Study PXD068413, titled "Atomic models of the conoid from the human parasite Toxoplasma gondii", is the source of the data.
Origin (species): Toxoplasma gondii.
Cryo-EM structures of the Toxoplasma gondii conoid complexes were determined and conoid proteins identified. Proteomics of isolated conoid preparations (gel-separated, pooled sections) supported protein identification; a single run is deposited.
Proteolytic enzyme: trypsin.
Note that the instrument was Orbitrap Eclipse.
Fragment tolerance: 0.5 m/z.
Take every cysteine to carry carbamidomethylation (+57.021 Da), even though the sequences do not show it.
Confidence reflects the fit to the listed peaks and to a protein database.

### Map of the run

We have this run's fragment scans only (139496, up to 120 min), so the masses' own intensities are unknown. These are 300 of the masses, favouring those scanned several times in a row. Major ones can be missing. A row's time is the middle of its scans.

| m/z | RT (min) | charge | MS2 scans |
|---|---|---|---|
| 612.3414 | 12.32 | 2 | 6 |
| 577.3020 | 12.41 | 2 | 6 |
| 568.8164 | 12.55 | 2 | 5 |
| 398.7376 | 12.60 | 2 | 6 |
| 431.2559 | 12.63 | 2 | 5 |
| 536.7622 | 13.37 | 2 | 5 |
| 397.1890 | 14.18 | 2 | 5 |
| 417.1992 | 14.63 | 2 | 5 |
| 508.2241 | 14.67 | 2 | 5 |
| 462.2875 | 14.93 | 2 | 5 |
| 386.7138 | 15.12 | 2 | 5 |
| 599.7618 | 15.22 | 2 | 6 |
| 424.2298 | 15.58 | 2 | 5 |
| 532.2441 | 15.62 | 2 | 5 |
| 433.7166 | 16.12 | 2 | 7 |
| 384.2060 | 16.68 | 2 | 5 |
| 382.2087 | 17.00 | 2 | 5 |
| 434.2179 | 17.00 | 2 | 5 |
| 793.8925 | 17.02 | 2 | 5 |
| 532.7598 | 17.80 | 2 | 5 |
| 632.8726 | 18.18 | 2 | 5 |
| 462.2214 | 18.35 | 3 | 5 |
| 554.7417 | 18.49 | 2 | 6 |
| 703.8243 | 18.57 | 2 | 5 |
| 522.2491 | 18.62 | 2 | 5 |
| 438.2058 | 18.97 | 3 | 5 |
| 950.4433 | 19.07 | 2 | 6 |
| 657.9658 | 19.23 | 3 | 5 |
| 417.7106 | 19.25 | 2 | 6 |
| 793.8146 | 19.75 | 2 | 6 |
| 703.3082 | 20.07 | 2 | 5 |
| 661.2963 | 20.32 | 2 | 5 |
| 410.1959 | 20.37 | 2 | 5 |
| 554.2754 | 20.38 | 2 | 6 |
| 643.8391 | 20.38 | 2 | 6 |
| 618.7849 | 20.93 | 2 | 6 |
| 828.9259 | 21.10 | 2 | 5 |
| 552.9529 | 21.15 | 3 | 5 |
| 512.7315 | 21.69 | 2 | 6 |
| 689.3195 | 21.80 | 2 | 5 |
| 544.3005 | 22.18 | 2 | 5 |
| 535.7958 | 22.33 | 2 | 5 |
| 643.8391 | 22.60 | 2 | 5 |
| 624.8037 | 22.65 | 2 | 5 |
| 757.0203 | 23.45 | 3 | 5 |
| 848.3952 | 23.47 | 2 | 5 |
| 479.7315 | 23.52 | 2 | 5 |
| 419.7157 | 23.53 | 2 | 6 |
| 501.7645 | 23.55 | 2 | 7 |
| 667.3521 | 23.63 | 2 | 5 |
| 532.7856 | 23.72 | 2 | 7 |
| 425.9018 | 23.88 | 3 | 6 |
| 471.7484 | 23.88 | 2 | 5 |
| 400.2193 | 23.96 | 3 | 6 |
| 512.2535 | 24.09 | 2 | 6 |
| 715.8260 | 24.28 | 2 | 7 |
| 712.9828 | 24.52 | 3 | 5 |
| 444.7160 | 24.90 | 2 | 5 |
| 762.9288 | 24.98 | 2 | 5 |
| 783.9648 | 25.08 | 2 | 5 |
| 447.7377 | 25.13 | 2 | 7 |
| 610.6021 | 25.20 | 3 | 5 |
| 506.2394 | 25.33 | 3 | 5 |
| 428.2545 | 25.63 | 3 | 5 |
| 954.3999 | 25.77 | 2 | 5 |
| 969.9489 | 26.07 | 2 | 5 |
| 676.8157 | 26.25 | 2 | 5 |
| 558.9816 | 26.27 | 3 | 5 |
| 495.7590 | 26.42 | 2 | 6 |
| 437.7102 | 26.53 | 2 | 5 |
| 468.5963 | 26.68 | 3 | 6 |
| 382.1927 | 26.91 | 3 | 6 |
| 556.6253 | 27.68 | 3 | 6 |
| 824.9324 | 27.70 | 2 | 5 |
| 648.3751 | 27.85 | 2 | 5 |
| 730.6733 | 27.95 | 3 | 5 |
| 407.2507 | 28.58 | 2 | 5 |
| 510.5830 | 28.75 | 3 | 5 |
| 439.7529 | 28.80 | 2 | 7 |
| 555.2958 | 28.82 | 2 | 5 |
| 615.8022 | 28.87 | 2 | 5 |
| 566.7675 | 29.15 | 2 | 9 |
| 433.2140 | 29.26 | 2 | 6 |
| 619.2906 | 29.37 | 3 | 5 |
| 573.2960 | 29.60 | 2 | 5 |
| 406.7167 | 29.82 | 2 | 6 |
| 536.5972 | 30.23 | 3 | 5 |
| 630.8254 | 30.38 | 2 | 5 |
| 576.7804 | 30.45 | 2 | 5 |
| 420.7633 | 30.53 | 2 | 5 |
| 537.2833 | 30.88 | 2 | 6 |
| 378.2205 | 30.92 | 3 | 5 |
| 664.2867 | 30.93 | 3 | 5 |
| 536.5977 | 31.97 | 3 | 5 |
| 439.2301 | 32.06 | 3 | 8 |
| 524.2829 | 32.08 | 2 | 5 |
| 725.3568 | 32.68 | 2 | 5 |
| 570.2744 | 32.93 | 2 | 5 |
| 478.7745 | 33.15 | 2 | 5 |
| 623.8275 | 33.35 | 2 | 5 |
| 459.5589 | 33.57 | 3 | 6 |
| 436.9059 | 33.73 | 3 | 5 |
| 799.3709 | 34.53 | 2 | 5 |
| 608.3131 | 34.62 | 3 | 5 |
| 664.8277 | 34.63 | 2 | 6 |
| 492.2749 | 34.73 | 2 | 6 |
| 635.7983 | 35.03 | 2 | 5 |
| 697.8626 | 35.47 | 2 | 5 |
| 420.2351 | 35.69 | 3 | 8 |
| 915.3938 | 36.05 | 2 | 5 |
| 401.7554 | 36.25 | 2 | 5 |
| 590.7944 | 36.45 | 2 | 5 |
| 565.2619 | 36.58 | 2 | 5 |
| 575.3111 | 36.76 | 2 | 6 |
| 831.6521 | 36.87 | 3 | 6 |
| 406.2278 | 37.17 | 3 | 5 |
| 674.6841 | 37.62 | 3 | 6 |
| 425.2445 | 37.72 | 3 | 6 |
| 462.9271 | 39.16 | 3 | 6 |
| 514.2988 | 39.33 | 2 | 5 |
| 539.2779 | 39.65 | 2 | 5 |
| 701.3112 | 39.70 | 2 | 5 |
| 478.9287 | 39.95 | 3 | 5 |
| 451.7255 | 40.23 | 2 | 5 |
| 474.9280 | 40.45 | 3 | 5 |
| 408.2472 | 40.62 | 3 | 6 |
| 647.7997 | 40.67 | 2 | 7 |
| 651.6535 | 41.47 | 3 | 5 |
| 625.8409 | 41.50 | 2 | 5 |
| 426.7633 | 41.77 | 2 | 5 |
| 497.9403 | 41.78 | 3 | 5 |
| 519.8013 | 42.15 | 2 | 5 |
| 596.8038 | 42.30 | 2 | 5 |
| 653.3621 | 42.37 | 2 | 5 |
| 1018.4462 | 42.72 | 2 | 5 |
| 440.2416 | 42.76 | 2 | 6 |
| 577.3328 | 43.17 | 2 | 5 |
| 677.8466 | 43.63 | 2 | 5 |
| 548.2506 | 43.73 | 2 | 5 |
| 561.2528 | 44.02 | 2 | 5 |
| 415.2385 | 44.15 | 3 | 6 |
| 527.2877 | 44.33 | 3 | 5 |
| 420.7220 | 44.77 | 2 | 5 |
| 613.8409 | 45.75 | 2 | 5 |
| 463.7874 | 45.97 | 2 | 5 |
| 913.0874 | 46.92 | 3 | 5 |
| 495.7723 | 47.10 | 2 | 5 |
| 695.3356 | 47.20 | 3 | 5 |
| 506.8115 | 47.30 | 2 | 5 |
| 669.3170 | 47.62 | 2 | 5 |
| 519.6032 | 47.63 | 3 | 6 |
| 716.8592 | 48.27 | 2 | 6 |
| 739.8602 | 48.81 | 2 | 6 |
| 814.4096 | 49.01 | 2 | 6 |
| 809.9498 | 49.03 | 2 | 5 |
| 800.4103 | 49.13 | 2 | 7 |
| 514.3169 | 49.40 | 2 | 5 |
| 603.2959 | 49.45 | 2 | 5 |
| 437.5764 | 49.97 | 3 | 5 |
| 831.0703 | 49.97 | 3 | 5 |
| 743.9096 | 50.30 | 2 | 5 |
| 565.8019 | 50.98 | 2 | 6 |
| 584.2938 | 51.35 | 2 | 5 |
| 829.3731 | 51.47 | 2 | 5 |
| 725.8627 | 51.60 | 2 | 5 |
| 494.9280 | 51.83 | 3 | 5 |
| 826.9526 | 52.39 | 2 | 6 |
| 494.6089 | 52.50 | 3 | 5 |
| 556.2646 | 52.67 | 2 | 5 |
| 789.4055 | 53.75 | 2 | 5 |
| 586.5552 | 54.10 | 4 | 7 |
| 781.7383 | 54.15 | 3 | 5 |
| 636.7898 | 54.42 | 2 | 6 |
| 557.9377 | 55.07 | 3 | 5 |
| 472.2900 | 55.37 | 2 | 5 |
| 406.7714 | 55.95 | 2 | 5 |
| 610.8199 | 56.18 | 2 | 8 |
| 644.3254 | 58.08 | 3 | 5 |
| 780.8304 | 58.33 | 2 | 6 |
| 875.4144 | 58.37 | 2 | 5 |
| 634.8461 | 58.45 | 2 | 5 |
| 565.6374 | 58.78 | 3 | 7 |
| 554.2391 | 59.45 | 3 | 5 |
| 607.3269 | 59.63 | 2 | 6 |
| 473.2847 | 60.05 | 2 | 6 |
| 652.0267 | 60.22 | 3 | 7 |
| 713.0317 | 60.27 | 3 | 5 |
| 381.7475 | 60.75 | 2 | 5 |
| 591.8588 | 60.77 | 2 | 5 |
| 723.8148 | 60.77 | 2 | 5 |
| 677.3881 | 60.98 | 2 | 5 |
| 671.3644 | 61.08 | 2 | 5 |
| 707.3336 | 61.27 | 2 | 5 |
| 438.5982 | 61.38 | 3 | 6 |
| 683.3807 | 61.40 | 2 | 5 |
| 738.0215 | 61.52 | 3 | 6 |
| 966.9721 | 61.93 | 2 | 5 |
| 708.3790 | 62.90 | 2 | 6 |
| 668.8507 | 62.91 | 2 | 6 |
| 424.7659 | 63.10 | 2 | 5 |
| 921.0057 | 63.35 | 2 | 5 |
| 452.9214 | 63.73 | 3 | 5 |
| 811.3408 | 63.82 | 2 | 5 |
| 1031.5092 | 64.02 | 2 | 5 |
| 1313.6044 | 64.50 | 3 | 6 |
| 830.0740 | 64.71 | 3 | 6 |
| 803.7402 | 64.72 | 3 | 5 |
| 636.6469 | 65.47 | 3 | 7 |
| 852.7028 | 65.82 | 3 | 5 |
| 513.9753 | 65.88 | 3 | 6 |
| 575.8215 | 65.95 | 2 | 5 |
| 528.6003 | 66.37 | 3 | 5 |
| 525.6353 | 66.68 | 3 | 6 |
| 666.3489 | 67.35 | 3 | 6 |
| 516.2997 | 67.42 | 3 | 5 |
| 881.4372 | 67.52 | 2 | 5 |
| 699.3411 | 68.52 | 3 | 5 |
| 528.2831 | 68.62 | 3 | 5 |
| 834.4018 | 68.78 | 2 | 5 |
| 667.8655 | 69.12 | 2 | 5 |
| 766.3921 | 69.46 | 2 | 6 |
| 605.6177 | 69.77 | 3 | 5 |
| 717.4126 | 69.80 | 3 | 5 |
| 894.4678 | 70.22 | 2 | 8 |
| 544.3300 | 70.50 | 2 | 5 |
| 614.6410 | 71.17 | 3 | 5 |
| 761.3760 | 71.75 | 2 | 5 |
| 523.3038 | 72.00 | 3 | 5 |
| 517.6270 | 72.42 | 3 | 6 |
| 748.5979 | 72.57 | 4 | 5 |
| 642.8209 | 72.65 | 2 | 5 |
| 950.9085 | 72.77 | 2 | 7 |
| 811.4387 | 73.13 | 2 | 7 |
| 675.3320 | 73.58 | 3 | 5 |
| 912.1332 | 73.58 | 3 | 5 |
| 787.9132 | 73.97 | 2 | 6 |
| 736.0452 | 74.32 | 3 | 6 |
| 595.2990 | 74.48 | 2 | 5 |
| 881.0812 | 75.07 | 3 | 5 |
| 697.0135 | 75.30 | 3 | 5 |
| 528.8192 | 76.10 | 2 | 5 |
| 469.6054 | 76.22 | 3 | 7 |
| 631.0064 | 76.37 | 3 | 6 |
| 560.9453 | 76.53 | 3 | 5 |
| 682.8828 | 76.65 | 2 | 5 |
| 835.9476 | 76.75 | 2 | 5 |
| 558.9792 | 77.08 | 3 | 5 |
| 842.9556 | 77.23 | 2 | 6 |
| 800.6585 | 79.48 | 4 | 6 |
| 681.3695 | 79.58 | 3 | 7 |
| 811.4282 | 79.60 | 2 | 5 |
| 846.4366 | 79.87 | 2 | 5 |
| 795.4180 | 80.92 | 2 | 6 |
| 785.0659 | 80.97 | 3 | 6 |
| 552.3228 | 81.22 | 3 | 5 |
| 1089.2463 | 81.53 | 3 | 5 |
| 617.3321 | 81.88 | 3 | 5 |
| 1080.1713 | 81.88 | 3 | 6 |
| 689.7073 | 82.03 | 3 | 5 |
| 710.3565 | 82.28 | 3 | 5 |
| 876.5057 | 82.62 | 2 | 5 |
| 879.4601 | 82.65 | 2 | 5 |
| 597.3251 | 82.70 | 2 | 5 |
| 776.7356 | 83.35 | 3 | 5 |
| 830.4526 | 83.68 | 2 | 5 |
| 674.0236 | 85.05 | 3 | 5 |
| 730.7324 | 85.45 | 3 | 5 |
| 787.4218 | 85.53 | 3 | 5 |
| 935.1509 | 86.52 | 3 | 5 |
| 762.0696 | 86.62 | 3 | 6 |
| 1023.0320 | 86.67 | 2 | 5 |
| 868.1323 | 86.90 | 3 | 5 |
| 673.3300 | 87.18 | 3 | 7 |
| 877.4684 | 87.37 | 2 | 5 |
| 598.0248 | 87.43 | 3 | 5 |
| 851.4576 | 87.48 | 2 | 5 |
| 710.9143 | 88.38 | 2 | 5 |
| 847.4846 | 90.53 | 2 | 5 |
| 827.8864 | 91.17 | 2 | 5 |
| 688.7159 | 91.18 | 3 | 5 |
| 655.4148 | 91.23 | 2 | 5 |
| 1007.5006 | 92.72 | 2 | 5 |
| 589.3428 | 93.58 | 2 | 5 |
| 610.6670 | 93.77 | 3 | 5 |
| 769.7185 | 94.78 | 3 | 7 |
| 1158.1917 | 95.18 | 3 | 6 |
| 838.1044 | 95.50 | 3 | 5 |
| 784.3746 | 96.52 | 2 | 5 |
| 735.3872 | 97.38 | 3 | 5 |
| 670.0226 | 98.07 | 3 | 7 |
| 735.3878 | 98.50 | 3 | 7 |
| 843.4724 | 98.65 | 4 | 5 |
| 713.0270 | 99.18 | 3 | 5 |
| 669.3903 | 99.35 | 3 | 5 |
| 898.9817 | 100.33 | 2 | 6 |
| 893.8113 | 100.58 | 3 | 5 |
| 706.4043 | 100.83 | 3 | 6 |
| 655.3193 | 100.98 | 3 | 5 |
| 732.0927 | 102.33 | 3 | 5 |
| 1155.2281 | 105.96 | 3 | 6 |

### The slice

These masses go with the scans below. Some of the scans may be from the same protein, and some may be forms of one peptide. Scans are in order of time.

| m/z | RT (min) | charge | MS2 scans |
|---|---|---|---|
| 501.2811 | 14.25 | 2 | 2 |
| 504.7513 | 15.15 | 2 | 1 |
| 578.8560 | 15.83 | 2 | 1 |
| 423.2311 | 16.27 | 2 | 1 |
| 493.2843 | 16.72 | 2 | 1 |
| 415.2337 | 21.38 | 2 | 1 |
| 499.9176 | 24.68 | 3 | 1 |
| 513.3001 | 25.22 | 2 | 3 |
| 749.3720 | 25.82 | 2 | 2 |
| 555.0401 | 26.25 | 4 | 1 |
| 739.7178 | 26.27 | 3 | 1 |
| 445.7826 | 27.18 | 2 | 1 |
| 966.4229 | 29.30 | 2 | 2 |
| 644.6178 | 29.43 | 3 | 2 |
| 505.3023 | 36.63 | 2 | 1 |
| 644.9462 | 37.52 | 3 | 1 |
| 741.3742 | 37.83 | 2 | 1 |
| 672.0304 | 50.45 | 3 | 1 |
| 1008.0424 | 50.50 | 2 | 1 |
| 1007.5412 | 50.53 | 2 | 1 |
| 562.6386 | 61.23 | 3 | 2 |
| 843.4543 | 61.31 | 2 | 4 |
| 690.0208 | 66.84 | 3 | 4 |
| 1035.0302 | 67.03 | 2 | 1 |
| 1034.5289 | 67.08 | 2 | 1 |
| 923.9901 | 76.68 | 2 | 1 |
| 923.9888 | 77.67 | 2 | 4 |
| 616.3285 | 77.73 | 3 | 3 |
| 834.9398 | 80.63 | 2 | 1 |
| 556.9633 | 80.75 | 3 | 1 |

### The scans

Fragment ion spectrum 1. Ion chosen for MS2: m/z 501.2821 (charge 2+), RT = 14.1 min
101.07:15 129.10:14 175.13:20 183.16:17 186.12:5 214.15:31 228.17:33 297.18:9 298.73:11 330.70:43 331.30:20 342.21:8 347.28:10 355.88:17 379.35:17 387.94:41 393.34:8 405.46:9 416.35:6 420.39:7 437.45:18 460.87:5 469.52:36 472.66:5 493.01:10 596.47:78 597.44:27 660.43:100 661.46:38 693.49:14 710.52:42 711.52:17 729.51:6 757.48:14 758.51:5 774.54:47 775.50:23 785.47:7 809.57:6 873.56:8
What it could be:
- GAVNPM(ox)LKR: near certain
Source protein: Myosin H (TGME49_243250, A0A125YQD4)
Fragment ions: 660.43 [y5], 774.54 [y6], 330.70 [y5++], 387.94 [y6++], 661.46 [y5 13C], 228.17 [b3], 775.50 [y6 13C], 175.13 [y1], 437.45 [y7++], 101.07 [a2], 757.48 [y6-NH3], 129.10 [b2], 873.56 [y7], 342.21 [b4], 416.35 [y3], 809.57 [b8-H2O], 758.51 [y6-NH3 13C], 472.66 [y8++]

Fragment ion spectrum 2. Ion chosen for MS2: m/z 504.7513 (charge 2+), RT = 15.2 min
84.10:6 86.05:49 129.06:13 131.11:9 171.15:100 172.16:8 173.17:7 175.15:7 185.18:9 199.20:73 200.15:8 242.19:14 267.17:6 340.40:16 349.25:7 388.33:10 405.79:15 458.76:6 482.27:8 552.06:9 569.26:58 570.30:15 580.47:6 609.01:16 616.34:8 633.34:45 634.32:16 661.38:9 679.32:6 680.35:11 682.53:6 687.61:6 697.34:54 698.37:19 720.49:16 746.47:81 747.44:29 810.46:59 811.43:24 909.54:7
What it could be:
- VVIQSCM(ox)R: near certain
Source protein: Myosin H (TGME49_243250, A0A125YQD4)
Fragment ions: 171.15 [a2], 199.20 [b2], 810.46 [y6], 569.26 [y4], 697.34 [y5], 86.05 [imm. L/I], 811.43 [y6 13C], 698.37 [y5 13C], 340.40 [y5-H2O++], 405.79 [y6++], 570.30 [y4 13C], 680.35 [y5-NH3], 482.27 [y3], 909.54 [y7], 175.15 [y1], 349.25 [y5++], 679.32 [y5-H2O], 687.61 [b6]

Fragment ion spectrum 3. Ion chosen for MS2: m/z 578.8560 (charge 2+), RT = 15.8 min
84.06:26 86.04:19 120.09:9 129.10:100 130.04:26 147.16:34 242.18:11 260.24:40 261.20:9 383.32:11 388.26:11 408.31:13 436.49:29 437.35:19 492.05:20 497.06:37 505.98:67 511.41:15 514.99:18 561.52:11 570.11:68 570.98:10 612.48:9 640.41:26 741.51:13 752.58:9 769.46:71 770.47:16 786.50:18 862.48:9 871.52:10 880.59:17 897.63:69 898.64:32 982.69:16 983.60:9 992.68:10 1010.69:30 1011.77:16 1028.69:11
What it could be:
- RILQEEKLK: near certain
Source protein: Myosin H (TGME49_243250, A0A125YQD4)
Fragment ions: 129.10 [a1], 769.46 [b6], 897.63 [b7], 570.11 [parent-H2O++], 505.98 [b8++], 260.24 [y2], 147.16 [y1], 898.64 [b7 13C], 1010.69 [b8], 640.41 [b5], 86.04 [imm. L/I], 880.59 [b7-NH3], 982.69 [a8 or y8-H2O], 770.47 [b6 13C], 1011.77 [b8 13C], 511.41 [b4], 741.51 [a6], 388.26 [y3], 242.18 [y2-H2O or a2], 383.32 [b3], 992.68 [b8-H2O]

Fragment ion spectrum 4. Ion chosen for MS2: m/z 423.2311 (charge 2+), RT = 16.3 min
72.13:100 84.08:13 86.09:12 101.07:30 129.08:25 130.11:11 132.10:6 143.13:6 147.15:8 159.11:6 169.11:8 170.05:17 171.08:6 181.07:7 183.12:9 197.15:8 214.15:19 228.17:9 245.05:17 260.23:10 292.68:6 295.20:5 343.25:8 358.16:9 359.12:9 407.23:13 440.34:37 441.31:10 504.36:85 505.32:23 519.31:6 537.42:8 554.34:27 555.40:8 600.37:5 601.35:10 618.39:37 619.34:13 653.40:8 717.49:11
Against scan 1, this peptide measures about 156.10 Da lighter. Shared peaks include scan 1's b2 and b3. Shifted by that mass: scan 1's y3 to 260.23 (y2 here), y5 to 504.36 (y4 here), y6 to 618.39 (y5 here), y7 to 717.49 (y6 here).
What it could be:
- GAVNPM(ox)LK: near certain
Source protein: Myosin H (TGME49_243250, A0A125YQD4)
Fragment ions: 72.13 [imm. V], 504.36 [y4], 618.39 [y5], 101.07 [a2], 129.08 [b2], 505.32 [y4 13C], 619.34 [y5 13C], 407.23 [y3], 86.09 [imm. L/I], 717.49 [y6], 601.35 [y5-NH3], 260.23 [y2], 228.17 [b3], 147.15 [y1], 600.37 [y5-H2O]

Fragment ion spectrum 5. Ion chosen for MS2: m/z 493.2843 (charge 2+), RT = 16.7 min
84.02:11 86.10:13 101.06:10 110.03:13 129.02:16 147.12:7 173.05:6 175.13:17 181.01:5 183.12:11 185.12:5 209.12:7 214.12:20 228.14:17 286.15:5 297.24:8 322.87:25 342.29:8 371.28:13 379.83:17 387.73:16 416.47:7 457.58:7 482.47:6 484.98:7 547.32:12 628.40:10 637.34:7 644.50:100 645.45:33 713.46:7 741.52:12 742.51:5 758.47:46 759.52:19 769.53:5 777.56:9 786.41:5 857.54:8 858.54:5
Compared with scan 1, this peptide measures about 16.00 Da lighter. Recurring here: scan 1's b2, b3, b4, y1 and y3. Moved by the same mass, divided by the ion's charge: that scan's y5 to 644.50, y5++ to 322.87, y6 to 758.47, y6++ to 379.83, y7 to 857.54.
What it could be:
- GAVNPMLKR: near certain
Source protein: Myosin H (TGME49_243250, A0A125YQD4)
Fragment ions: 644.50 [y5], 758.47 [y6], 645.45 [y5 13C], 322.87 [y5++], 759.52 [y6 13C], 175.13 [y1], 379.83 [y6++], 228.14 [b3], 129.02 [b2], 86.10 [imm. L/I], 547.32 [y4], 741.52 [y6-NH3], 101.06 [a2], 857.54 [y7], 342.29 [b4], 416.47 [y3], 286.15 [y2-NH3], 742.51 [y6-NH3 13C], 858.54 [y7 13C]

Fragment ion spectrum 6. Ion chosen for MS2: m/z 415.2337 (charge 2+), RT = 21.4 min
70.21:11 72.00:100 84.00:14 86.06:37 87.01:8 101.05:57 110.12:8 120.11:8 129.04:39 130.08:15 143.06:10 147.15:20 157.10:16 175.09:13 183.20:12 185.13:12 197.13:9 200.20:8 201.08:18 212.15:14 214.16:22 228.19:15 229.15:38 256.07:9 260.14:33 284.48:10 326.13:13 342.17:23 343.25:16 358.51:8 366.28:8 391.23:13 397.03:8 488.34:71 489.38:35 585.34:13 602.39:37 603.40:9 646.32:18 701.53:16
Relative to scan 4, this peptide measures about 15.99 Da lighter. The peaks in common include scan 4's b2, b3, y1 and y2. Moved by the same mass: that scan's y3 to 391.23, y4 to 488.34, y5 to 602.39, y6 to 701.53.
What it could be:
- GAVNPMLK: near certain
Source protein: Myosin H (TGME49_243250, A0A125YQD4)
Fragment ions: 72.00 [imm. V], 488.34 [y4], 101.05 [a2], 129.04 [b2], 602.39 [y5], 86.06 [imm. L/I], 260.14 [y2], 342.17 [b4], 147.15 [y1], 701.53 [y6], 228.19 [b3], 585.34 [y5-NH3], 391.23 [y3], 70.21 [imm. P], 603.40 [y5 13C], 200.20 [a3]

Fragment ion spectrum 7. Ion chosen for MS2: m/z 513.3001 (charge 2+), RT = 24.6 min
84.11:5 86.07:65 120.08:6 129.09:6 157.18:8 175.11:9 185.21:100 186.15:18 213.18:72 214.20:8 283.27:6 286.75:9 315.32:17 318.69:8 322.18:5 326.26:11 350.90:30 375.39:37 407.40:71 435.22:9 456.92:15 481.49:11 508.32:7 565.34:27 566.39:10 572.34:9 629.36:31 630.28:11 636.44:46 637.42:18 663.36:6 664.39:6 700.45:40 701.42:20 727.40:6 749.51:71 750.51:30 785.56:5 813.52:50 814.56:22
What it could be:
- LVLAGHLM(ox)R: near certain
Source protein: Myosin H (TGME49_243250, A0A125YQD4)
Fragment ions: 185.21 [a2], 213.18 [b2], 407.40 [y7++], 813.52 [y7], 700.45 [y6], 629.36 [y5], 350.90 [y6++], 814.56 [y7 13C], 701.42 [y6 13C], 315.32 [y5++], 456.92 [y8++], 326.26 [b3], 630.28 [y5 13C], 435.22 [y3], 572.34 [y4], 175.11 [y1], 286.75 [y4++], 157.18 [y1-H2O], 322.18 [y2]

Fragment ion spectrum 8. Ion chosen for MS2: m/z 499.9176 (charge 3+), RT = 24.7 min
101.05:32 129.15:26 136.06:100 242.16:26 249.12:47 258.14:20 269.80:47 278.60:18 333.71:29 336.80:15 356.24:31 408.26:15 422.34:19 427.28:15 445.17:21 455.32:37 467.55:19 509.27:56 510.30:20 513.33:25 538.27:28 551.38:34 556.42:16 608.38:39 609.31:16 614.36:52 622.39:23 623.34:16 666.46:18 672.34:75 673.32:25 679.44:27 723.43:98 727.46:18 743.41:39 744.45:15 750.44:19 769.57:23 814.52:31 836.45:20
What it could be:
- LQNVTQAAYSM(ox)QK: near certain
Source protein: Myosin H (TGME49_243250, A0A125YQD4)
Fragment ions: 136.06 [imm. Y], 672.34 [y5], 509.27 [y4], 743.41 [y6], 455.32 [b4], 356.24 [b3], 814.52 [y7], 333.71 [b6-H2O++], 242.16 [b2], 129.15 [y1-H2O], 673.32 [y5 13C], 513.33 [y9-H2O++], 258.14 [y2-NH3], 510.30 [y4 13C], 422.34 [y3], 556.42 [b5], 744.45 [y6 13C], 427.28 [a4], 336.80 [y5++]

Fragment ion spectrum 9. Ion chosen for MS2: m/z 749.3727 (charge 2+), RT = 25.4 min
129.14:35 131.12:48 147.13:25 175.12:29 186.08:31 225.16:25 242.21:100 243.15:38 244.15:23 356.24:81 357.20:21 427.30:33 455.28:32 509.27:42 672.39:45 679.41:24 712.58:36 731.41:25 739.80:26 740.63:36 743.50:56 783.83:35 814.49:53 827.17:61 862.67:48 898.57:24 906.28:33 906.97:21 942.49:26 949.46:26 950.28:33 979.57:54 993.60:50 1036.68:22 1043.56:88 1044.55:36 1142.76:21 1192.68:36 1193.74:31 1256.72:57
Same neutral mass as scan 8, at another charge. Recurring here: scan 8's b2, b3, b4, y4, y5, y6 and y7.
What it could be:
- LQNVTQAAYSM(ox)QK: near certain
Source protein: Myosin H (TGME49_243250, A0A125YQD4)
Fragment ions: 242.21 [b2], 1043.56 [y9], 356.24 [b3], 1256.72 [y11], 743.50 [y6], 814.49 [y7], 672.39 [y5], 509.27 [y4], 740.63 [parent-H2O++], 1044.55 [y9 13C], 129.14 [y1-H2O], 427.30 [a4], 455.28 [b4], 942.49 [y8], 225.16 [b2-NH3], 147.13 [y1], 1142.76 [y10], 357.20 [b3 13C]

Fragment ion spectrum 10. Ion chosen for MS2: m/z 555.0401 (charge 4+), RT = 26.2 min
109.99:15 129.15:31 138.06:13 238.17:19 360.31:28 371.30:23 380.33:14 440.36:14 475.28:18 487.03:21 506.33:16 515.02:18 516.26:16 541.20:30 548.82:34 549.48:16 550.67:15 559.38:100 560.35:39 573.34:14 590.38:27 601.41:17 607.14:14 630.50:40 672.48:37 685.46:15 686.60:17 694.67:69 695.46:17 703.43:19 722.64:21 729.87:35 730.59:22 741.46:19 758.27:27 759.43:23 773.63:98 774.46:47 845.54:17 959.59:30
What it could be:
- RTISTLSAGAYHNAAIDDKGR: near certain
Source protein: Myosin H (TGME49_243250, A0A125YQD4)
Fragment ions: 559.38 [b5], 773.63 [y15++], 694.67 [y13++], 774.46 [y7], 630.50 [y11++], 560.35 [b5 13C], 672.48 [b6], 729.87 [y14++], 548.82 [y10++], 129.15 [a1], 959.59 [y9], 360.31 [y3], 758.27 [b15++], 590.38 [y5], 371.30 [b3], 487.03 [y14+++], 722.64 [b14++], 238.17 [y4++], 703.43 [y6], 741.46 [b7-H2O], 475.28 [y4], 845.54 [y8], 109.99 [imm. H], 685.46 [y6-H2O or y13-H2O++], 440.36 [b4-H2O], 380.33 [b7++], 573.34 [y5-NH3]

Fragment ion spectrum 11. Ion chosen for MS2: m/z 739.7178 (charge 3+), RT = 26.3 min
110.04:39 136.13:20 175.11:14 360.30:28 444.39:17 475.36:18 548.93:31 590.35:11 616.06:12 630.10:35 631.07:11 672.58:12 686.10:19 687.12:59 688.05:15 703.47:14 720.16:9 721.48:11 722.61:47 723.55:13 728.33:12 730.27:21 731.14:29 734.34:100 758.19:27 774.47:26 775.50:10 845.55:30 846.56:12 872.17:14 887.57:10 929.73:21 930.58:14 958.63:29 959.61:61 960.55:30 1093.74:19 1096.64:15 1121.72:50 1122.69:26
The same neutral mass as scan 10, at another charge and at about the same time. Recurring here: that scan's y4, y5, y6, y7, y8, y9, y10++ and y14++.
What it could be:
- RTISTLSAGAYHNAAIDDKGR: near certain
Source protein: Myosin H (TGME49_243250, A0A125YQD4)
Fragment ions: 959.61 [y9], 687.12 [b13++], 1121.72 [b11], 722.61 [b14++], 110.04 [imm. H], 630.10 [b12++], 548.93 [y10++], 845.55 [y8], 960.55 [y9 13C], 958.63 [b10], 360.30 [y3], 758.19 [b15++], 774.47 [y7], 1122.69 [b11 13C], 730.27 [y14++], 929.73 [b18++], 136.13 [imm. Y], 475.36 [y4], 444.39 [b9++ or y12+++], 1096.64 [y10], 872.17 [b17++], 703.47 [y6], 175.11 [y1], 672.58 [b6], 846.56 [y8 13C], 590.35 [y5], 887.57 [b9], 775.50 [y7 13C]

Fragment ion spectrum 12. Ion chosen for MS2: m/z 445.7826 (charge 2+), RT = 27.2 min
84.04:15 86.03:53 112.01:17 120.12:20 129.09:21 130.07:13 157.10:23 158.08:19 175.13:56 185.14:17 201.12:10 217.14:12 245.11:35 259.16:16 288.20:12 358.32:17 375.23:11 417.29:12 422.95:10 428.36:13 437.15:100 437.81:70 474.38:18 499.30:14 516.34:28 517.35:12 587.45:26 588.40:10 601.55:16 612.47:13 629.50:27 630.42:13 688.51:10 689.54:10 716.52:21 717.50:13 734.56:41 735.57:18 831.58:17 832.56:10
What it could be:
- RFIVLSR: near certain
Source protein: Myosin H (TGME49_243250, A0A125YQD4)
Fragment ions: 437.15 [parent-H2O++], 175.13 [y1], 86.03 [imm. L/I], 734.56 [y6], 516.34 [b4], 629.50 [b5], 587.45 [y5], 157.10 [y1-H2O], 129.09 [a1], 716.52 [b6], 120.12 [imm. F], 735.57 [y6 13C], 474.38 [y4], 358.32 [y3-NH3], 499.30 [b4-NH3], 630.42 [b5 13C], 612.47 [b5-NH3], 517.35 [b4 13C], 417.29 [b3], 375.23 [y3], 588.40 [y5 13C], 688.51 [a6]

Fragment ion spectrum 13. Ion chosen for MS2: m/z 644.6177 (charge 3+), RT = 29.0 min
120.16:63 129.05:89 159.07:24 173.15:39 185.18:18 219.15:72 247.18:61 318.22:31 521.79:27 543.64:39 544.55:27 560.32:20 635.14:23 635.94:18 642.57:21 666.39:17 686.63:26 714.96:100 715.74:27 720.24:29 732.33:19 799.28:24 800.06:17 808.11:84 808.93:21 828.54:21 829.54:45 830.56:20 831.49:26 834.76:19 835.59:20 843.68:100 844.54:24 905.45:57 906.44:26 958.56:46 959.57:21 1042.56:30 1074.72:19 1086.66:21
What it could be:
- VFAWGSNQHGQCGCAPR: near certain
Source protein: Myosin H (TGME49_243250, A0A125YQD4)
Fragment ions: 843.68 [y15++], 714.96 [y13++], 808.11 [y14++], 219.15 [a2], 120.16 [imm. F], 247.18 [b2], 905.45 [y8], 318.22 [b3], 1042.56 [y9], 720.24 [y6], 521.79 [y9++], 686.63 [y12++ or b12++], 906.44 [y8 13C], 159.07 [imm. W], 560.32 [y5]

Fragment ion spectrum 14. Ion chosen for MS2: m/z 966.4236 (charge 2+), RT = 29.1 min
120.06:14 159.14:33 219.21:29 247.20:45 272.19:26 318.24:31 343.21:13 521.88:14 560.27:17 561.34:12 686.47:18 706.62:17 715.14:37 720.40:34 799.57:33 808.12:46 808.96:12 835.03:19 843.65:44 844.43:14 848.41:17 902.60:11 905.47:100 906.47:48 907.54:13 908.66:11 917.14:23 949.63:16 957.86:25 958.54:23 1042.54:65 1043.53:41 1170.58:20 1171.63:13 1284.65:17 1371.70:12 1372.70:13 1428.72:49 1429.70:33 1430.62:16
The same neutral mass as scan 13, at another charge and at about the same time. Recurring here: that scan's y5, y6, y8, y9, y9++, y13++, y14++ and y15++.
What it could be:
- VFAWGSNQHGQCGCAPR: near certain
Source protein: Myosin H (TGME49_243250, A0A125YQD4)
Fragment ions: 905.47 [y8], 1042.54 [y9], 1428.72 [y13], 906.47 [y8 13C], 808.12 [y14++], 247.20 [b2], 843.65 [y15++], 1043.53 [y9 13C], 715.14 [y13++], 720.40 [y6], 159.14 [imm. W], 318.24 [b3], 219.21 [a2], 272.19 [y2], 917.14 [y16++], 1170.58 [y10], 686.47 [y12++], 848.41 [y7], 1284.65 [y11], 560.27 [y5], 120.06 [imm. F], 521.88 [y9++], 1372.70 [b12], 343.21 [y3], 1171.63 [y10 13C], 561.34 [b5], 1371.70 [y12]

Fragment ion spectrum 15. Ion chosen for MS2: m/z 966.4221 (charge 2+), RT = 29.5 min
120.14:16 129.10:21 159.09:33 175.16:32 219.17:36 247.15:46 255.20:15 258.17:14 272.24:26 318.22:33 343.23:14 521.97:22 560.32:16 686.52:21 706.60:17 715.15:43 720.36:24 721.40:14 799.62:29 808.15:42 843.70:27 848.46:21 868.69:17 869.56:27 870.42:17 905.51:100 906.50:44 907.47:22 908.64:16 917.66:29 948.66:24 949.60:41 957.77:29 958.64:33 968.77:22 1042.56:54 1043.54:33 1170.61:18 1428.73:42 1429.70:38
Same neutral mass as scan 13, at another charge. Shared peaks include scan 13's y5, y6, y8, y9, y9++, y13++, y14++ and y15++.
What it could be:
- VFAWGSNQHGQCGCAPR: near certain
Source protein: Myosin H (TGME49_243250, A0A125YQD4)
Fragment ions: 905.51 [y8], 1042.56 [y9], 247.15 [b2], 906.50 [y8 13C], 715.15 [y13++], 1428.73 [y13], 808.15 [y14++], 219.17 [a2], 318.22 [b3], 159.09 [imm. W], 1043.54 [y9 13C], 175.16 [y1], 957.77 [parent-H2O++], 843.70 [y15++], 272.24 [y2], 720.36 [y6], 521.97 [y9++], 848.46 [y7], 686.52 [y12++], 1170.61 [y10], 120.14 [imm. F], 560.32 [y5], 255.20 [y2-NH3], 721.40 [y6 13C], 343.23 [y3]

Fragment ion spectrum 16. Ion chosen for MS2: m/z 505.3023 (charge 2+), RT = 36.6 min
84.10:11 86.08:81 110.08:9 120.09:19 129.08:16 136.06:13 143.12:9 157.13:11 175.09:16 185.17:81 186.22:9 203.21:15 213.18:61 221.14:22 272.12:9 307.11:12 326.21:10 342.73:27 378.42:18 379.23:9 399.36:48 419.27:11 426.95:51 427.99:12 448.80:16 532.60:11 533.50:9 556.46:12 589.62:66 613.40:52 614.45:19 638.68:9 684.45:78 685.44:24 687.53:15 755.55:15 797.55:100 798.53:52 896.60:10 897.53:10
Relative to scan 7, this peptide measures about 16.00 Da lighter. The peaks in common include scan 7's b2, b3 and y1. Moved by the same mass, divided by the ion's charge: that scan's y3 to 419.27, y4 to 556.46, y5 to 613.40, y6 to 684.45, y6++ to 342.73.
What it could be:
- LVLAGHLMR: near certain
Source protein: Myosin H (TGME49_243250, A0A125YQD4)
Fragment ions: 797.55 [y7], 185.17 [a2], 684.45 [y6], 213.18 [b2], 798.53 [y7 13C], 613.40 [y5], 399.36 [y7++], 342.73 [y6++], 685.44 [y6 13C], 614.45 [y5 13C], 175.09 [y1], 448.80 [y8++], 556.46 [y4], 419.27 [y3], 157.13 [y1-H2O], 896.60 [y8], 326.21 [b3], 110.08 [imm. H]

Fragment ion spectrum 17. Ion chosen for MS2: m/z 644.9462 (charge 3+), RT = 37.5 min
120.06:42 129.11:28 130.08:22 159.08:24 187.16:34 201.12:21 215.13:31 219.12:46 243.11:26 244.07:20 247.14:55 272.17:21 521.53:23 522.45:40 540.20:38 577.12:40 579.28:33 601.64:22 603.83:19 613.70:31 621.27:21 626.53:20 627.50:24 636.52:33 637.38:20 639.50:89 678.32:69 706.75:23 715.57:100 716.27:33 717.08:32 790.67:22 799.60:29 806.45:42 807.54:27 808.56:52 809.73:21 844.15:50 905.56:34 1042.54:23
Relative to scan 14, the neutral mass is about 0.98 Da heavier. Recurring here: that scan's b2, y2, y8, y9, y9++, y13++ and y14++.
What it could be:
- VFAWGSN(deam)QHGQCGCAPR: toss-up
- VFAWGSNQ(deam)HGQCGCAPR: long shot
Source protein: Myosin H (TGME49_243250, A0A125YQD4), if the peptide is right
Fragment ions, taking the likeliest candidate: 715.57 [y13++], 247.14 [b2], 808.56 [y14++], 844.15 [y15++], 219.12 [a2], 120.06 [imm. F], 905.56 [y8], 716.27 [b13++], 799.60 [y14-H2O++], 159.08 [imm. W], 1042.54 [y9], 521.53 [y9++], 272.17 [y2]

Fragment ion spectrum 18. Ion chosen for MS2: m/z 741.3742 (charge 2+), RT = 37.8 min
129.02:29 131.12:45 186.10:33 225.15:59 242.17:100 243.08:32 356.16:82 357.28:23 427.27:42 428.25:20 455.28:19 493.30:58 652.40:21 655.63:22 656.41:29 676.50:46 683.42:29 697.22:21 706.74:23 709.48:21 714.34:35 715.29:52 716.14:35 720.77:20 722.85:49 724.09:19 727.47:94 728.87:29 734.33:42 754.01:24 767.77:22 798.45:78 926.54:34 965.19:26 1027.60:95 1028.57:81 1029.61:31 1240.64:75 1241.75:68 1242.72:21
Compared with scan 9, this peptide measures about 16.00 Da lighter. Shared peaks include that scan's b2, b3 and b4. Moved by the same mass: that scan's y4 to 493.30, y5 to 656.41, y6 to 727.47, y7 to 798.45, y8 to 926.54.
What it could be:
- LQNVTQAAYSMQK: near certain
Source protein: Myosin H (TGME49_243250, A0A125YQD4)
Fragment ions: 242.17 [b2], 1027.60 [y9], 727.47 [y6], 356.16 [b3], 798.45 [y7], 1240.64 [y11], 1241.75 [y11 13C], 225.15 [b2-NH3], 493.30 [y4], 427.27 [a4], 926.54 [y8], 656.41 [y5], 357.28 [b3 13C], 709.48 [y6-H2O], 455.28 [b4]

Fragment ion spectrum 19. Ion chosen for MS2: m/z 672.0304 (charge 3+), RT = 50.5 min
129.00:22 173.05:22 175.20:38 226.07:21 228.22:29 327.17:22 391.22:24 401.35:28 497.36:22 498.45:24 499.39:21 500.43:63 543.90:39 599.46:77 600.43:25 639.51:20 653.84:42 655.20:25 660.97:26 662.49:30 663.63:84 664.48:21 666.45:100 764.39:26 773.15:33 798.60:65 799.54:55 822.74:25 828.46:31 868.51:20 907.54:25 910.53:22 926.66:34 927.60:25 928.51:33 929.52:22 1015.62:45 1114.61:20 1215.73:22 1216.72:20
What it could be:
- AEKQTLQECQQAVVLLR: near certain
Source protein: Myosin H (TGME49_243250, A0A125YQD4)
Fragment ions: 666.45 [parent-H2O+++], 599.46 [y5], 798.60 [y7], 500.43 [y4], 543.90 [y9++], 175.20 [y1], 926.66 [y8], 928.51 [b8], 401.35 [y3], 927.60 [y8 13C], 600.43 [y5 13C], 907.54 [y15++], 910.53 [b8-H2O], 929.52 [b8 13C], 1215.73 [y10]

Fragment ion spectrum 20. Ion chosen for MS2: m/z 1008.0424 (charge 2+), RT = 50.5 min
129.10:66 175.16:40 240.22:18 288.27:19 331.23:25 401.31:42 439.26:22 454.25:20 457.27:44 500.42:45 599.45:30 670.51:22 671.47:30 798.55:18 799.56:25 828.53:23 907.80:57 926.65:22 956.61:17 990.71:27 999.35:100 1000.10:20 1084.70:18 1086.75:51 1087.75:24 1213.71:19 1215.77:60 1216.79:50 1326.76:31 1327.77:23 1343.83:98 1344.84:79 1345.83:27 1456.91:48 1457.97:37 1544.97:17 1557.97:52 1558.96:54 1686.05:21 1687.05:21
What it could be:
- AEKQTLQECQQAVVLLR selected as M+1: near certain
Source protein: Myosin H (TGME49_243250, A0A125YQD4)
Fragment ions: 1343.83 [y11], 1344.84 [y11 13C], 1215.77 [y10], 907.80 [y15++], 1558.96 [y13 13C], 1557.97 [y13], 1086.75 [y9], 1216.79 [y10 13C], 1456.91 [y12], 500.42 [y4], 457.27 [b4], 401.31 [y3], 175.16 [y1], 1457.97 [y12 13C], 1326.76 [b11-H2O or y11-NH3], 599.45 [y5], 671.47 [b6], 799.56 [b7], 1087.75 [y9 13C], 926.65 [y8], 439.26 [b4-H2O], 670.51 [y6], 1686.05 [y14], 1687.05 [y14 13C], 288.27 [y2], 798.55 [y7]

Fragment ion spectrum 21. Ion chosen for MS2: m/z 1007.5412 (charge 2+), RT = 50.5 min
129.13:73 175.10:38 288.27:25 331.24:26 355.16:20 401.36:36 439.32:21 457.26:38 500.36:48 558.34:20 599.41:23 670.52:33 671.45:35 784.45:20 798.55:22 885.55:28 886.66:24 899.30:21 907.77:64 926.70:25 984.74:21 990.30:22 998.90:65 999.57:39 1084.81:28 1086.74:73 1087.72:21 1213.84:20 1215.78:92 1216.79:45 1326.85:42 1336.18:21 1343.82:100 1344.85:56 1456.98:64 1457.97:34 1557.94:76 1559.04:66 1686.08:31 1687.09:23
Same neutral mass as scan 19, in a different charge state and at about the same time. The peaks in common include scan 19's y1, y3, y4, y7, y8, y10 and y15++.
What it could be:
- AEKQTLQECQQAVVLLR: near certain
Source protein: Myosin H (TGME49_243250, A0A125YQD4)
Fragment ions: 1343.82 [y11], 1215.78 [y10], 1557.94 [y13], 1086.74 [y9], 1559.04 [y13 13C], 998.90 [parent-H2O++], 1456.98 [y12], 907.77 [y15++], 1344.85 [y11 13C], 500.36 [y4], 1216.79 [y10 13C], 175.10 [y1], 457.26 [b4], 401.36 [y3], 671.45 [b6], 1457.97 [y12 13C], 670.52 [y6], 1686.08 [y14], 926.70 [y8], 288.27 [y2], 599.41 [y5 or y10-H2O++], 1687.09 [y14 13C], 798.55 [y7], 439.32 [b4-H2O], 1087.72 [y9 13C], 558.34 [b5]

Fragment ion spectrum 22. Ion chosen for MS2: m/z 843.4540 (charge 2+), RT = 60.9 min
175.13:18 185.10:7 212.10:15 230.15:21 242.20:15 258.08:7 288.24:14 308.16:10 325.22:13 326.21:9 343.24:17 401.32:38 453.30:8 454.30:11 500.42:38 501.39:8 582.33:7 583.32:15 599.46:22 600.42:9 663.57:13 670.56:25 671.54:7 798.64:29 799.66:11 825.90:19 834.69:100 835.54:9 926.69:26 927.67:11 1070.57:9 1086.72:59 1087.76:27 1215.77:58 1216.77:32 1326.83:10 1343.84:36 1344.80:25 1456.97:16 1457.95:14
Relative to scan 21, the neutral mass is about 328.17 Da lighter. The peaks in common include scan 21's y4, y6, y7, y8, y9, y10, y11 and y12. Shifted by that mass: that scan's b5 to 230.15 (b2 here), b6 to 343.24 (b3 here).
What it could be:
- QTLQECQQAVVLLR: near certain
Source protein: Myosin H (TGME49_243250, A0A125YQD4)
Fragment ions: 834.69 [parent-H2O++], 1086.72 [y9], 1215.77 [y10], 401.32 [y3], 500.42 [y4], 1343.84 [y11], 1216.77 [y10 13C], 798.64 [y7], 1087.76 [y9 13C], 926.69 [y8], 670.56 [y6], 1344.80 [y11 13C], 599.46 [y5], 230.15 [b2], 175.13 [y1], 343.24 [b3], 1456.97 [y12], 212.10 [b2-H2O], 583.32 [b5-NH3], 288.24 [y2], 1457.95 [y12 13C], 325.22 [b3-H2O], 663.57 [y11-H2O++], 927.67 [y8 13C], 454.30 [b4-NH3], 799.66 [y7 13C], 1326.83 [y11-NH3], 1070.57 [b9-NH3], 600.42 [b5], 501.39 [y4 13C], 453.30 [b4-H2O], 582.33 [b5-H2O], 671.54 [y6 13C]

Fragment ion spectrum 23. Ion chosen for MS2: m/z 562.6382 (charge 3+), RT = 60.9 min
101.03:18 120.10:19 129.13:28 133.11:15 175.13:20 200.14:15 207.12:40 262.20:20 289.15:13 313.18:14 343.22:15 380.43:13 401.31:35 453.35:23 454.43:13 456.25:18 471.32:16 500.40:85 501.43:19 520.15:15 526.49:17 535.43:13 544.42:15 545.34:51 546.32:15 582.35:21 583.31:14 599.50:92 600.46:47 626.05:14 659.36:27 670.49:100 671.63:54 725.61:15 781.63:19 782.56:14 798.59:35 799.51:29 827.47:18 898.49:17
Same neutral mass as scan 22, at another charge and at about the same time. Recurring here: scan 22's b3, y1, y3, y4, y5, y6 and y7.
What it could be:
- QTLQECQQAVVLLR: near certain
Source protein: Myosin H (TGME49_243250, A0A125YQD4)
Fragment ions: 670.49 [y6], 599.50 [y5], 500.40 [y4], 671.63 [y6 13C], 600.46 [y5 13C], 798.59 [y7], 401.31 [y3], 453.35 [b4-H2O], 582.35 [b5-H2O], 175.13 [y1], 501.43 [y4 13C], 101.03 [a1], 471.32 [b4], 343.22 [b3], 535.43 [b9-H2O++ or y9-NH3++]

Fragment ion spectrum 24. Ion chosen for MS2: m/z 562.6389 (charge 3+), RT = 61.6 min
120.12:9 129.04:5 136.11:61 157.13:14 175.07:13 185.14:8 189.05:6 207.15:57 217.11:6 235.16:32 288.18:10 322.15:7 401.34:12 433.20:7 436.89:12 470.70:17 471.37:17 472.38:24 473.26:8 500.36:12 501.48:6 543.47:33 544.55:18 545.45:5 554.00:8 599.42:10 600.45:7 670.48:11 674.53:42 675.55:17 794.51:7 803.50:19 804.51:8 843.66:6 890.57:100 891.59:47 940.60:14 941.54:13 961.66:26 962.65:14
The same neutral mass as scan 22, in a different charge state. The peaks in common include that scan's y1, y2, y3, y4, y5 and y6.
What it could be:
- QTLQECQQAVVLLR: near certain
Source protein: Myosin H (TGME49_243250, A0A125YQD4)
Fragment ions: 471.37 [b4], 157.13 [y1-H2O], 175.07 [y1], 500.36 [y4], 401.34 [y3], 670.48 [y6], 599.42 [y5], 288.18 [y2]

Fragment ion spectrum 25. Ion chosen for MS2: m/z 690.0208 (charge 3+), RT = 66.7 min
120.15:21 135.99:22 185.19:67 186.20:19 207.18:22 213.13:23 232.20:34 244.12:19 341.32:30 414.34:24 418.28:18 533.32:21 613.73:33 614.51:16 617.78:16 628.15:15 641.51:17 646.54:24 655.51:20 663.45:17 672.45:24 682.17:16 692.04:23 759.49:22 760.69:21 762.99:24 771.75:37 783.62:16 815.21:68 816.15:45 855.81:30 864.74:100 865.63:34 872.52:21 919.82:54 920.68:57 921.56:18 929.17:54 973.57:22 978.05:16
What it could be:
- IVQVSCGVDHTLLLDADGR: near certain
Source protein: Myosin H (TGME49_243250, A0A125YQD4)
Fragment ions: 864.74 [y16++], 815.21 [y15++], 185.19 [a2], 771.75 [y14++], 232.20 [y2], 613.73 [y11++], 341.32 [b3], 646.54 [y6 or b12-H2O++], 213.13 [b2], 973.57 [y9], 759.49 [y7], 533.32 [y5], 872.52 [y8], 655.51 [b12++], 418.28 [y4], 978.05 [y18++]

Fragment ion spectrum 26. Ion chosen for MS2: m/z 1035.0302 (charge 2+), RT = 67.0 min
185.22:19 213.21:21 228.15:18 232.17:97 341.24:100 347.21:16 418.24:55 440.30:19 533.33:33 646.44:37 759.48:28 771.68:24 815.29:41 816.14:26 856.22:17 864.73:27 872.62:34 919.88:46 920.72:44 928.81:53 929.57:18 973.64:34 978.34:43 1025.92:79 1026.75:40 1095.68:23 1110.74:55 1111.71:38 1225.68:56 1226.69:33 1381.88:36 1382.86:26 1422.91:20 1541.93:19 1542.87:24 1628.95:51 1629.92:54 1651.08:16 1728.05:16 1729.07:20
What it could be:
- IVQVSCGVDHTLLLDADGR selected as M+1: near certain
Source protein: Myosin H (TGME49_243250, A0A125YQD4)
Fragment ions: 341.24 [b3], 232.17 [y2], 1025.92 [parent-H2O++], 1225.68 [y11], 1110.74 [y10], 418.24 [y4], 1629.92 [y15 13C], 928.81 [y17++], 1628.95 [y15], 978.34 [y18++], 815.29 [y15++], 1111.71 [y10 13C], 646.44 [y6], 1381.88 [y13], 973.64 [y9], 872.62 [y8], 533.33 [y5], 1226.69 [y11 13C], 759.48 [y7], 864.73 [y16++], 1382.86 [y13 13C], 771.68 [y14++], 1095.68 [b10], 213.21 [b2], 1422.91 [b13], 1729.07 [y16 13C], 185.22 [a2], 1541.93 [y14], 440.30 [b4], 1651.08 [b15], 1728.05 [y16], 347.21 [y3]

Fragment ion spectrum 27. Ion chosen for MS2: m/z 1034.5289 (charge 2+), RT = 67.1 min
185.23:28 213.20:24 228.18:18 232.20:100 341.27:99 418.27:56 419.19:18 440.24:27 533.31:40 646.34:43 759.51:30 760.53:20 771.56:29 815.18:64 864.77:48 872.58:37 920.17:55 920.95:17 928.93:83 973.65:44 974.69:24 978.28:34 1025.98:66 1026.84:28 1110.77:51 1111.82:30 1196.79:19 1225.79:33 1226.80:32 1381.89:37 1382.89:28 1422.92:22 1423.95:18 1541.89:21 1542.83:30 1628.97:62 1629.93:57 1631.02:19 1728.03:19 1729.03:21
Same neutral mass as scan 25, at another charge and at about the same time. Shared peaks include scan 25's y5, y7, y8, y9, y14++, y15++, y16++ and y18++.
What it could be:
- IVQVSCGVDHTLLLDADGR: near certain
Source protein: Myosin H (TGME49_243250, A0A125YQD4)
Fragment ions: 232.20 [y2], 341.27 [b3], 928.93 [y17++], 1025.98 [parent-H2O++], 815.18 [y15++], 1628.97 [y15], 1629.93 [y15 13C], 418.27 [y4], 1110.77 [y10], 864.77 [y16++], 973.65 [y9], 646.34 [y6], 533.31 [y5], 1381.89 [y13], 872.58 [y8], 978.28 [y18++], 1225.79 [y11], 1111.82 [y10 13C], 759.51 [y7], 771.56 [y14++], 185.23 [a2], 1382.89 [y13 13C], 440.24 [b4], 213.20 [b2], 974.69 [y9 13C], 1422.92 [b13], 1541.89 [y14], 1729.03 [y16 13C], 1728.03 [y16], 1196.79 [b11], 419.19 [y4 13C], 1423.95 [b13 13C]

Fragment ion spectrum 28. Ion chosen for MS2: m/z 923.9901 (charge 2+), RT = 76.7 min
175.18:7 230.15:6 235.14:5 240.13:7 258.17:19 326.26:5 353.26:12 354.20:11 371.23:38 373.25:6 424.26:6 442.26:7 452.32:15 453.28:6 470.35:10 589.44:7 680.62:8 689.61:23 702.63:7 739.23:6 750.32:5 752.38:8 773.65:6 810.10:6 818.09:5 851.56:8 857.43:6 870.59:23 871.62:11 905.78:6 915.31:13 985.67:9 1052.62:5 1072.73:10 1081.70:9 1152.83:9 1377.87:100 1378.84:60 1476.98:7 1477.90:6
What it could be:
- QEIVPQATEVYFAPVR: near certain
Source protein: Myosin H (TGME49_243250, A0A125YQD4)
Fragment ions: 1377.87 [y12], 1378.84 [y12 13C], 371.23 [y3 or b3], 689.61 [y12++], 258.17 [b2], 452.32 [b4-H2O], 915.31 [parent-H2O++], 353.26 [b3-H2O or y3-H2O], 470.35 [b4], 1152.83 [y10], 1081.70 [y9], 752.38 [y6], 851.56 [y7], 680.62 [y12-H2O++], 240.13 [b2-H2O], 175.18 [y1], 589.44 [y5], 230.15 [a2], 424.26 [y4-H2O], 739.23 [y13++]

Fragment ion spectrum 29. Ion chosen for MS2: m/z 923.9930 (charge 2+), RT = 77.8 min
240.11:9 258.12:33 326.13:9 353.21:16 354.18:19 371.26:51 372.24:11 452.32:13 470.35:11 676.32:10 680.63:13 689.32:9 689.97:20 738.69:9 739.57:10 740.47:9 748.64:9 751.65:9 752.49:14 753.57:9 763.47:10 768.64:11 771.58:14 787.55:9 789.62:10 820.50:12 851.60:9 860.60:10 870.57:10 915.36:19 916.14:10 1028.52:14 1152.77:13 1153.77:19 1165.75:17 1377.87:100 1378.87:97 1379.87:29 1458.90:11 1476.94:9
The same precursor as scan 28. Recurring here: that scan's b2, b4, y6, y7, y10, y12 and y12++.
What it could be:
- QEIVPQATEVYFAPVR: very likely
Source protein: Myosin H (TGME49_243250, A0A125YQD4)
Fragment ions: 1377.87 [y12], 1378.87 [y12 13C], 371.26 [y3 or b3], 258.12 [b2], 354.18 [b3-NH3], 915.36 [parent-H2O++], 353.21 [b3-H2O or y3-H2O], 752.49 [y6], 680.63 [y12-H2O++], 1152.77 [y10], 452.32 [b4-H2O], 470.35 [b4], 1458.90 [b13-H2O or y13-H2O], 851.60 [y7], 748.64 [b7-H2O], 240.11 [b2-H2O], 1476.94 [y13 or b13], 689.32 [y12++]

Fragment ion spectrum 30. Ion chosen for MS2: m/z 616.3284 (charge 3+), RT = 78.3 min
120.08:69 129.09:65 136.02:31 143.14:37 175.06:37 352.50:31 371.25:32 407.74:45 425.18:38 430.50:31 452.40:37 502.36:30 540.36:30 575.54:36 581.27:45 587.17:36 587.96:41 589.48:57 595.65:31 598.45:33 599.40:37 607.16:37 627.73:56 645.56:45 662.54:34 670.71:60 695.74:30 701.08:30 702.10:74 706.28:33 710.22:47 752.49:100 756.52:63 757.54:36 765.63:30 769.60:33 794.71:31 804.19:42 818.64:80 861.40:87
Same neutral mass as scan 28, in a different charge state, but 2 min later. Shared peaks include that scan's y1, y5 and y6.
What it could be:
- QEIVPQATEVYFAPVR: very likely
Source protein: Myosin H (TGME49_243250, A0A125YQD4)
Fragment ions: 752.49 [y6], 120.08 [imm. F], 589.48 [y5], 175.06 [y1], 371.25 [y3 or b3], 136.02 [imm. Y], 695.74 [b6]

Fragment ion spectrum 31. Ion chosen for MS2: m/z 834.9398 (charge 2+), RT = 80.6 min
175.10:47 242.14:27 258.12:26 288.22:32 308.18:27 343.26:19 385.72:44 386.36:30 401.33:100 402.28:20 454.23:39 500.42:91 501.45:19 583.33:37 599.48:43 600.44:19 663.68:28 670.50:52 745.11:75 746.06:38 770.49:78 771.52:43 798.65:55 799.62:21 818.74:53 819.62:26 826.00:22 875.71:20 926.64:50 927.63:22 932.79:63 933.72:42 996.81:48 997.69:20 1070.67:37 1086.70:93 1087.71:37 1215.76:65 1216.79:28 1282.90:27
Against scan 23, this peptide measures about 17.03 Da lighter. Shared peaks include scan 23's y1, y3, y4, y5, y6 and y7. Shifted by that mass: that scan's b4 to 454.23.
What it could be:
- (pyro)-QTLQECQQAVVLLR: near certain
Source protein: Myosin H (TGME49_243250, A0A125YQD4)
Fragment ions: 401.33 [y3], 1086.70 [y9], 500.42 [y4], 1215.76 [y10], 798.65 [y7], 670.50 [y6], 926.64 [y8], 175.10 [y1], 599.48 [y5], 454.23 [b4], 583.33 [b5], 1087.71 [y9 13C], 288.22 [y2], 1216.79 [y10 13C], 663.68 [y11-H2O++], 308.18 [b3-H2O], 826.00 [parent-H2O++], 927.63 [y8 13C], 799.62 [y7 13C], 402.28 [y3 13C], 501.45 [y4 13C], 600.44 [y5 13C]

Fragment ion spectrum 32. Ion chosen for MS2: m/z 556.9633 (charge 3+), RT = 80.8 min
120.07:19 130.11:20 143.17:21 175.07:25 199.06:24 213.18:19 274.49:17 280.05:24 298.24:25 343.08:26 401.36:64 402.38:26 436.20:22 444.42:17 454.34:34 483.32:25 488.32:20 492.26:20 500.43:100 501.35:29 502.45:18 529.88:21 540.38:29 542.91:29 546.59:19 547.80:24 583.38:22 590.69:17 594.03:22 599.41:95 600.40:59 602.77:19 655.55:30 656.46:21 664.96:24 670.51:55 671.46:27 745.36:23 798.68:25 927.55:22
The same neutral mass as scan 31, in a different charge state and at about the same time. Shared peaks include scan 31's b4, b5, y1, y3, y4, y5, y6 and y7.
What it could be:
- (pyro)-QTLQECQQAVVLLR: near certain
Source protein: Myosin H (TGME49_243250, A0A125YQD4)
Fragment ions: 500.43 [y4], 599.41 [y5], 401.36 [y3], 670.51 [y6], 454.34 [b4], 501.35 [y4 13C], 671.46 [y6 13C], 175.07 [y1], 298.24 [a3], 798.68 [y7], 583.38 [b5], 436.20 [b7++ or b4-H2O], 213.18 [b2]

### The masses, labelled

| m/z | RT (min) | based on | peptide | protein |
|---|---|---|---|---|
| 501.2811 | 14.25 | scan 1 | GAVNPM(ox)LKR | Myosin H (A0A125YQD4) |
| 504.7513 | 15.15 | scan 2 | VVIQSCM(ox)R | Myosin H (A0A125YQD4) |
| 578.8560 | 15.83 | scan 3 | RILQEEKLK | Myosin H (A0A125YQD4) |
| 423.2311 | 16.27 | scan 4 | GAVNPM(ox)LK | Myosin H (A0A125YQD4) |
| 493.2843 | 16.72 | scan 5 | GAVNPMLKR | Myosin H (A0A125YQD4) |
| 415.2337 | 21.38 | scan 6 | GAVNPMLK | Myosin H (A0A125YQD4) |
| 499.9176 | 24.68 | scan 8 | LQNVTQAAYSM(ox)QK | Myosin H (A0A125YQD4) |
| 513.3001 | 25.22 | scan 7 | LVLAGHLM(ox)R | Myosin H (A0A125YQD4) |
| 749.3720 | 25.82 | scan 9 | LQNVTQAAYSM(ox)QK | Myosin H (A0A125YQD4) |
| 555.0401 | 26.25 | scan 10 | RTISTLSAGAYHNAAIDDKGR | Myosin H (A0A125YQD4) |
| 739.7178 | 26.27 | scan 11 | RTISTLSAGAYHNAAIDDKGR | Myosin H (A0A125YQD4) |
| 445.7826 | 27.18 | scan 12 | RFIVLSR | Myosin H (A0A125YQD4) |
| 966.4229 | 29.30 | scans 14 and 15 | VFAWGSNQHGQCGCAPR | Myosin H (A0A125YQD4) |
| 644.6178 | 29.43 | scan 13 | VFAWGSNQHGQCGCAPR | Myosin H (A0A125YQD4) |
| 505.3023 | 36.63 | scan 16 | LVLAGHLMR | Myosin H (A0A125YQD4) |
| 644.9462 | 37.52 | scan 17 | VFAWGSN(deam)QHGQCGCAPR (uncertain) | Myosin H (A0A125YQD4), if the peptide is right |
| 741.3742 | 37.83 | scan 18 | LQNVTQAAYSMQK | Myosin H (A0A125YQD4) |
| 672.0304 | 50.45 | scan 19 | AEKQTLQECQQAVVLLR | Myosin H (A0A125YQD4) |
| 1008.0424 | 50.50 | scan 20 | AEKQTLQECQQAVVLLR selected as M+1 | Myosin H (A0A125YQD4) |
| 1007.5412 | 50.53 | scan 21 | AEKQTLQECQQAVVLLR | Myosin H (A0A125YQD4) |
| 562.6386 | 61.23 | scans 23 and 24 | QTLQECQQAVVLLR | Myosin H (A0A125YQD4) |
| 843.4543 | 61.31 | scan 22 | QTLQECQQAVVLLR | Myosin H (A0A125YQD4) |
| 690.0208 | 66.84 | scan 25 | IVQVSCGVDHTLLLDADGR | Myosin H (A0A125YQD4) |
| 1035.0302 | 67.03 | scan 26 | IVQVSCGVDHTLLLDADGR selected as M+1 | Myosin H (A0A125YQD4) |
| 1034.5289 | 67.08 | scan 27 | IVQVSCGVDHTLLLDADGR | Myosin H (A0A125YQD4) |
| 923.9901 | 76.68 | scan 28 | QEIVPQATEVYFAPVR | Myosin H (A0A125YQD4) |
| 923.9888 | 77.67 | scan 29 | QEIVPQATEVYFAPVR | Myosin H (A0A125YQD4) |
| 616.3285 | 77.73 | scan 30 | QEIVPQATEVYFAPVR | Myosin H (A0A125YQD4) |
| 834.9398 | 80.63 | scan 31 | (pyro)-QTLQECQQAVVLLR | Myosin H (A0A125YQD4) |
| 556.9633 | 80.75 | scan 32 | (pyro)-QTLQECQQAVVLLR | Myosin H (A0A125YQD4) |

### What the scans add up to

- Scans 1, 2, 3, 4, 5, 6, 7, 8, 9, 10, 11, 12, 13, 14, 15, 16, 18, 19, 20, 21, 22, 23, 24, 25, 26, 27, 28, 29, 30, 31 and 32: 13 peptides of Myosin H (TGME49_243250, A0A125YQD4). These scans cover residues 991-1018, 1050-1084 and 1187-1267 of its 1513 residues. Scan 17 may belong here too.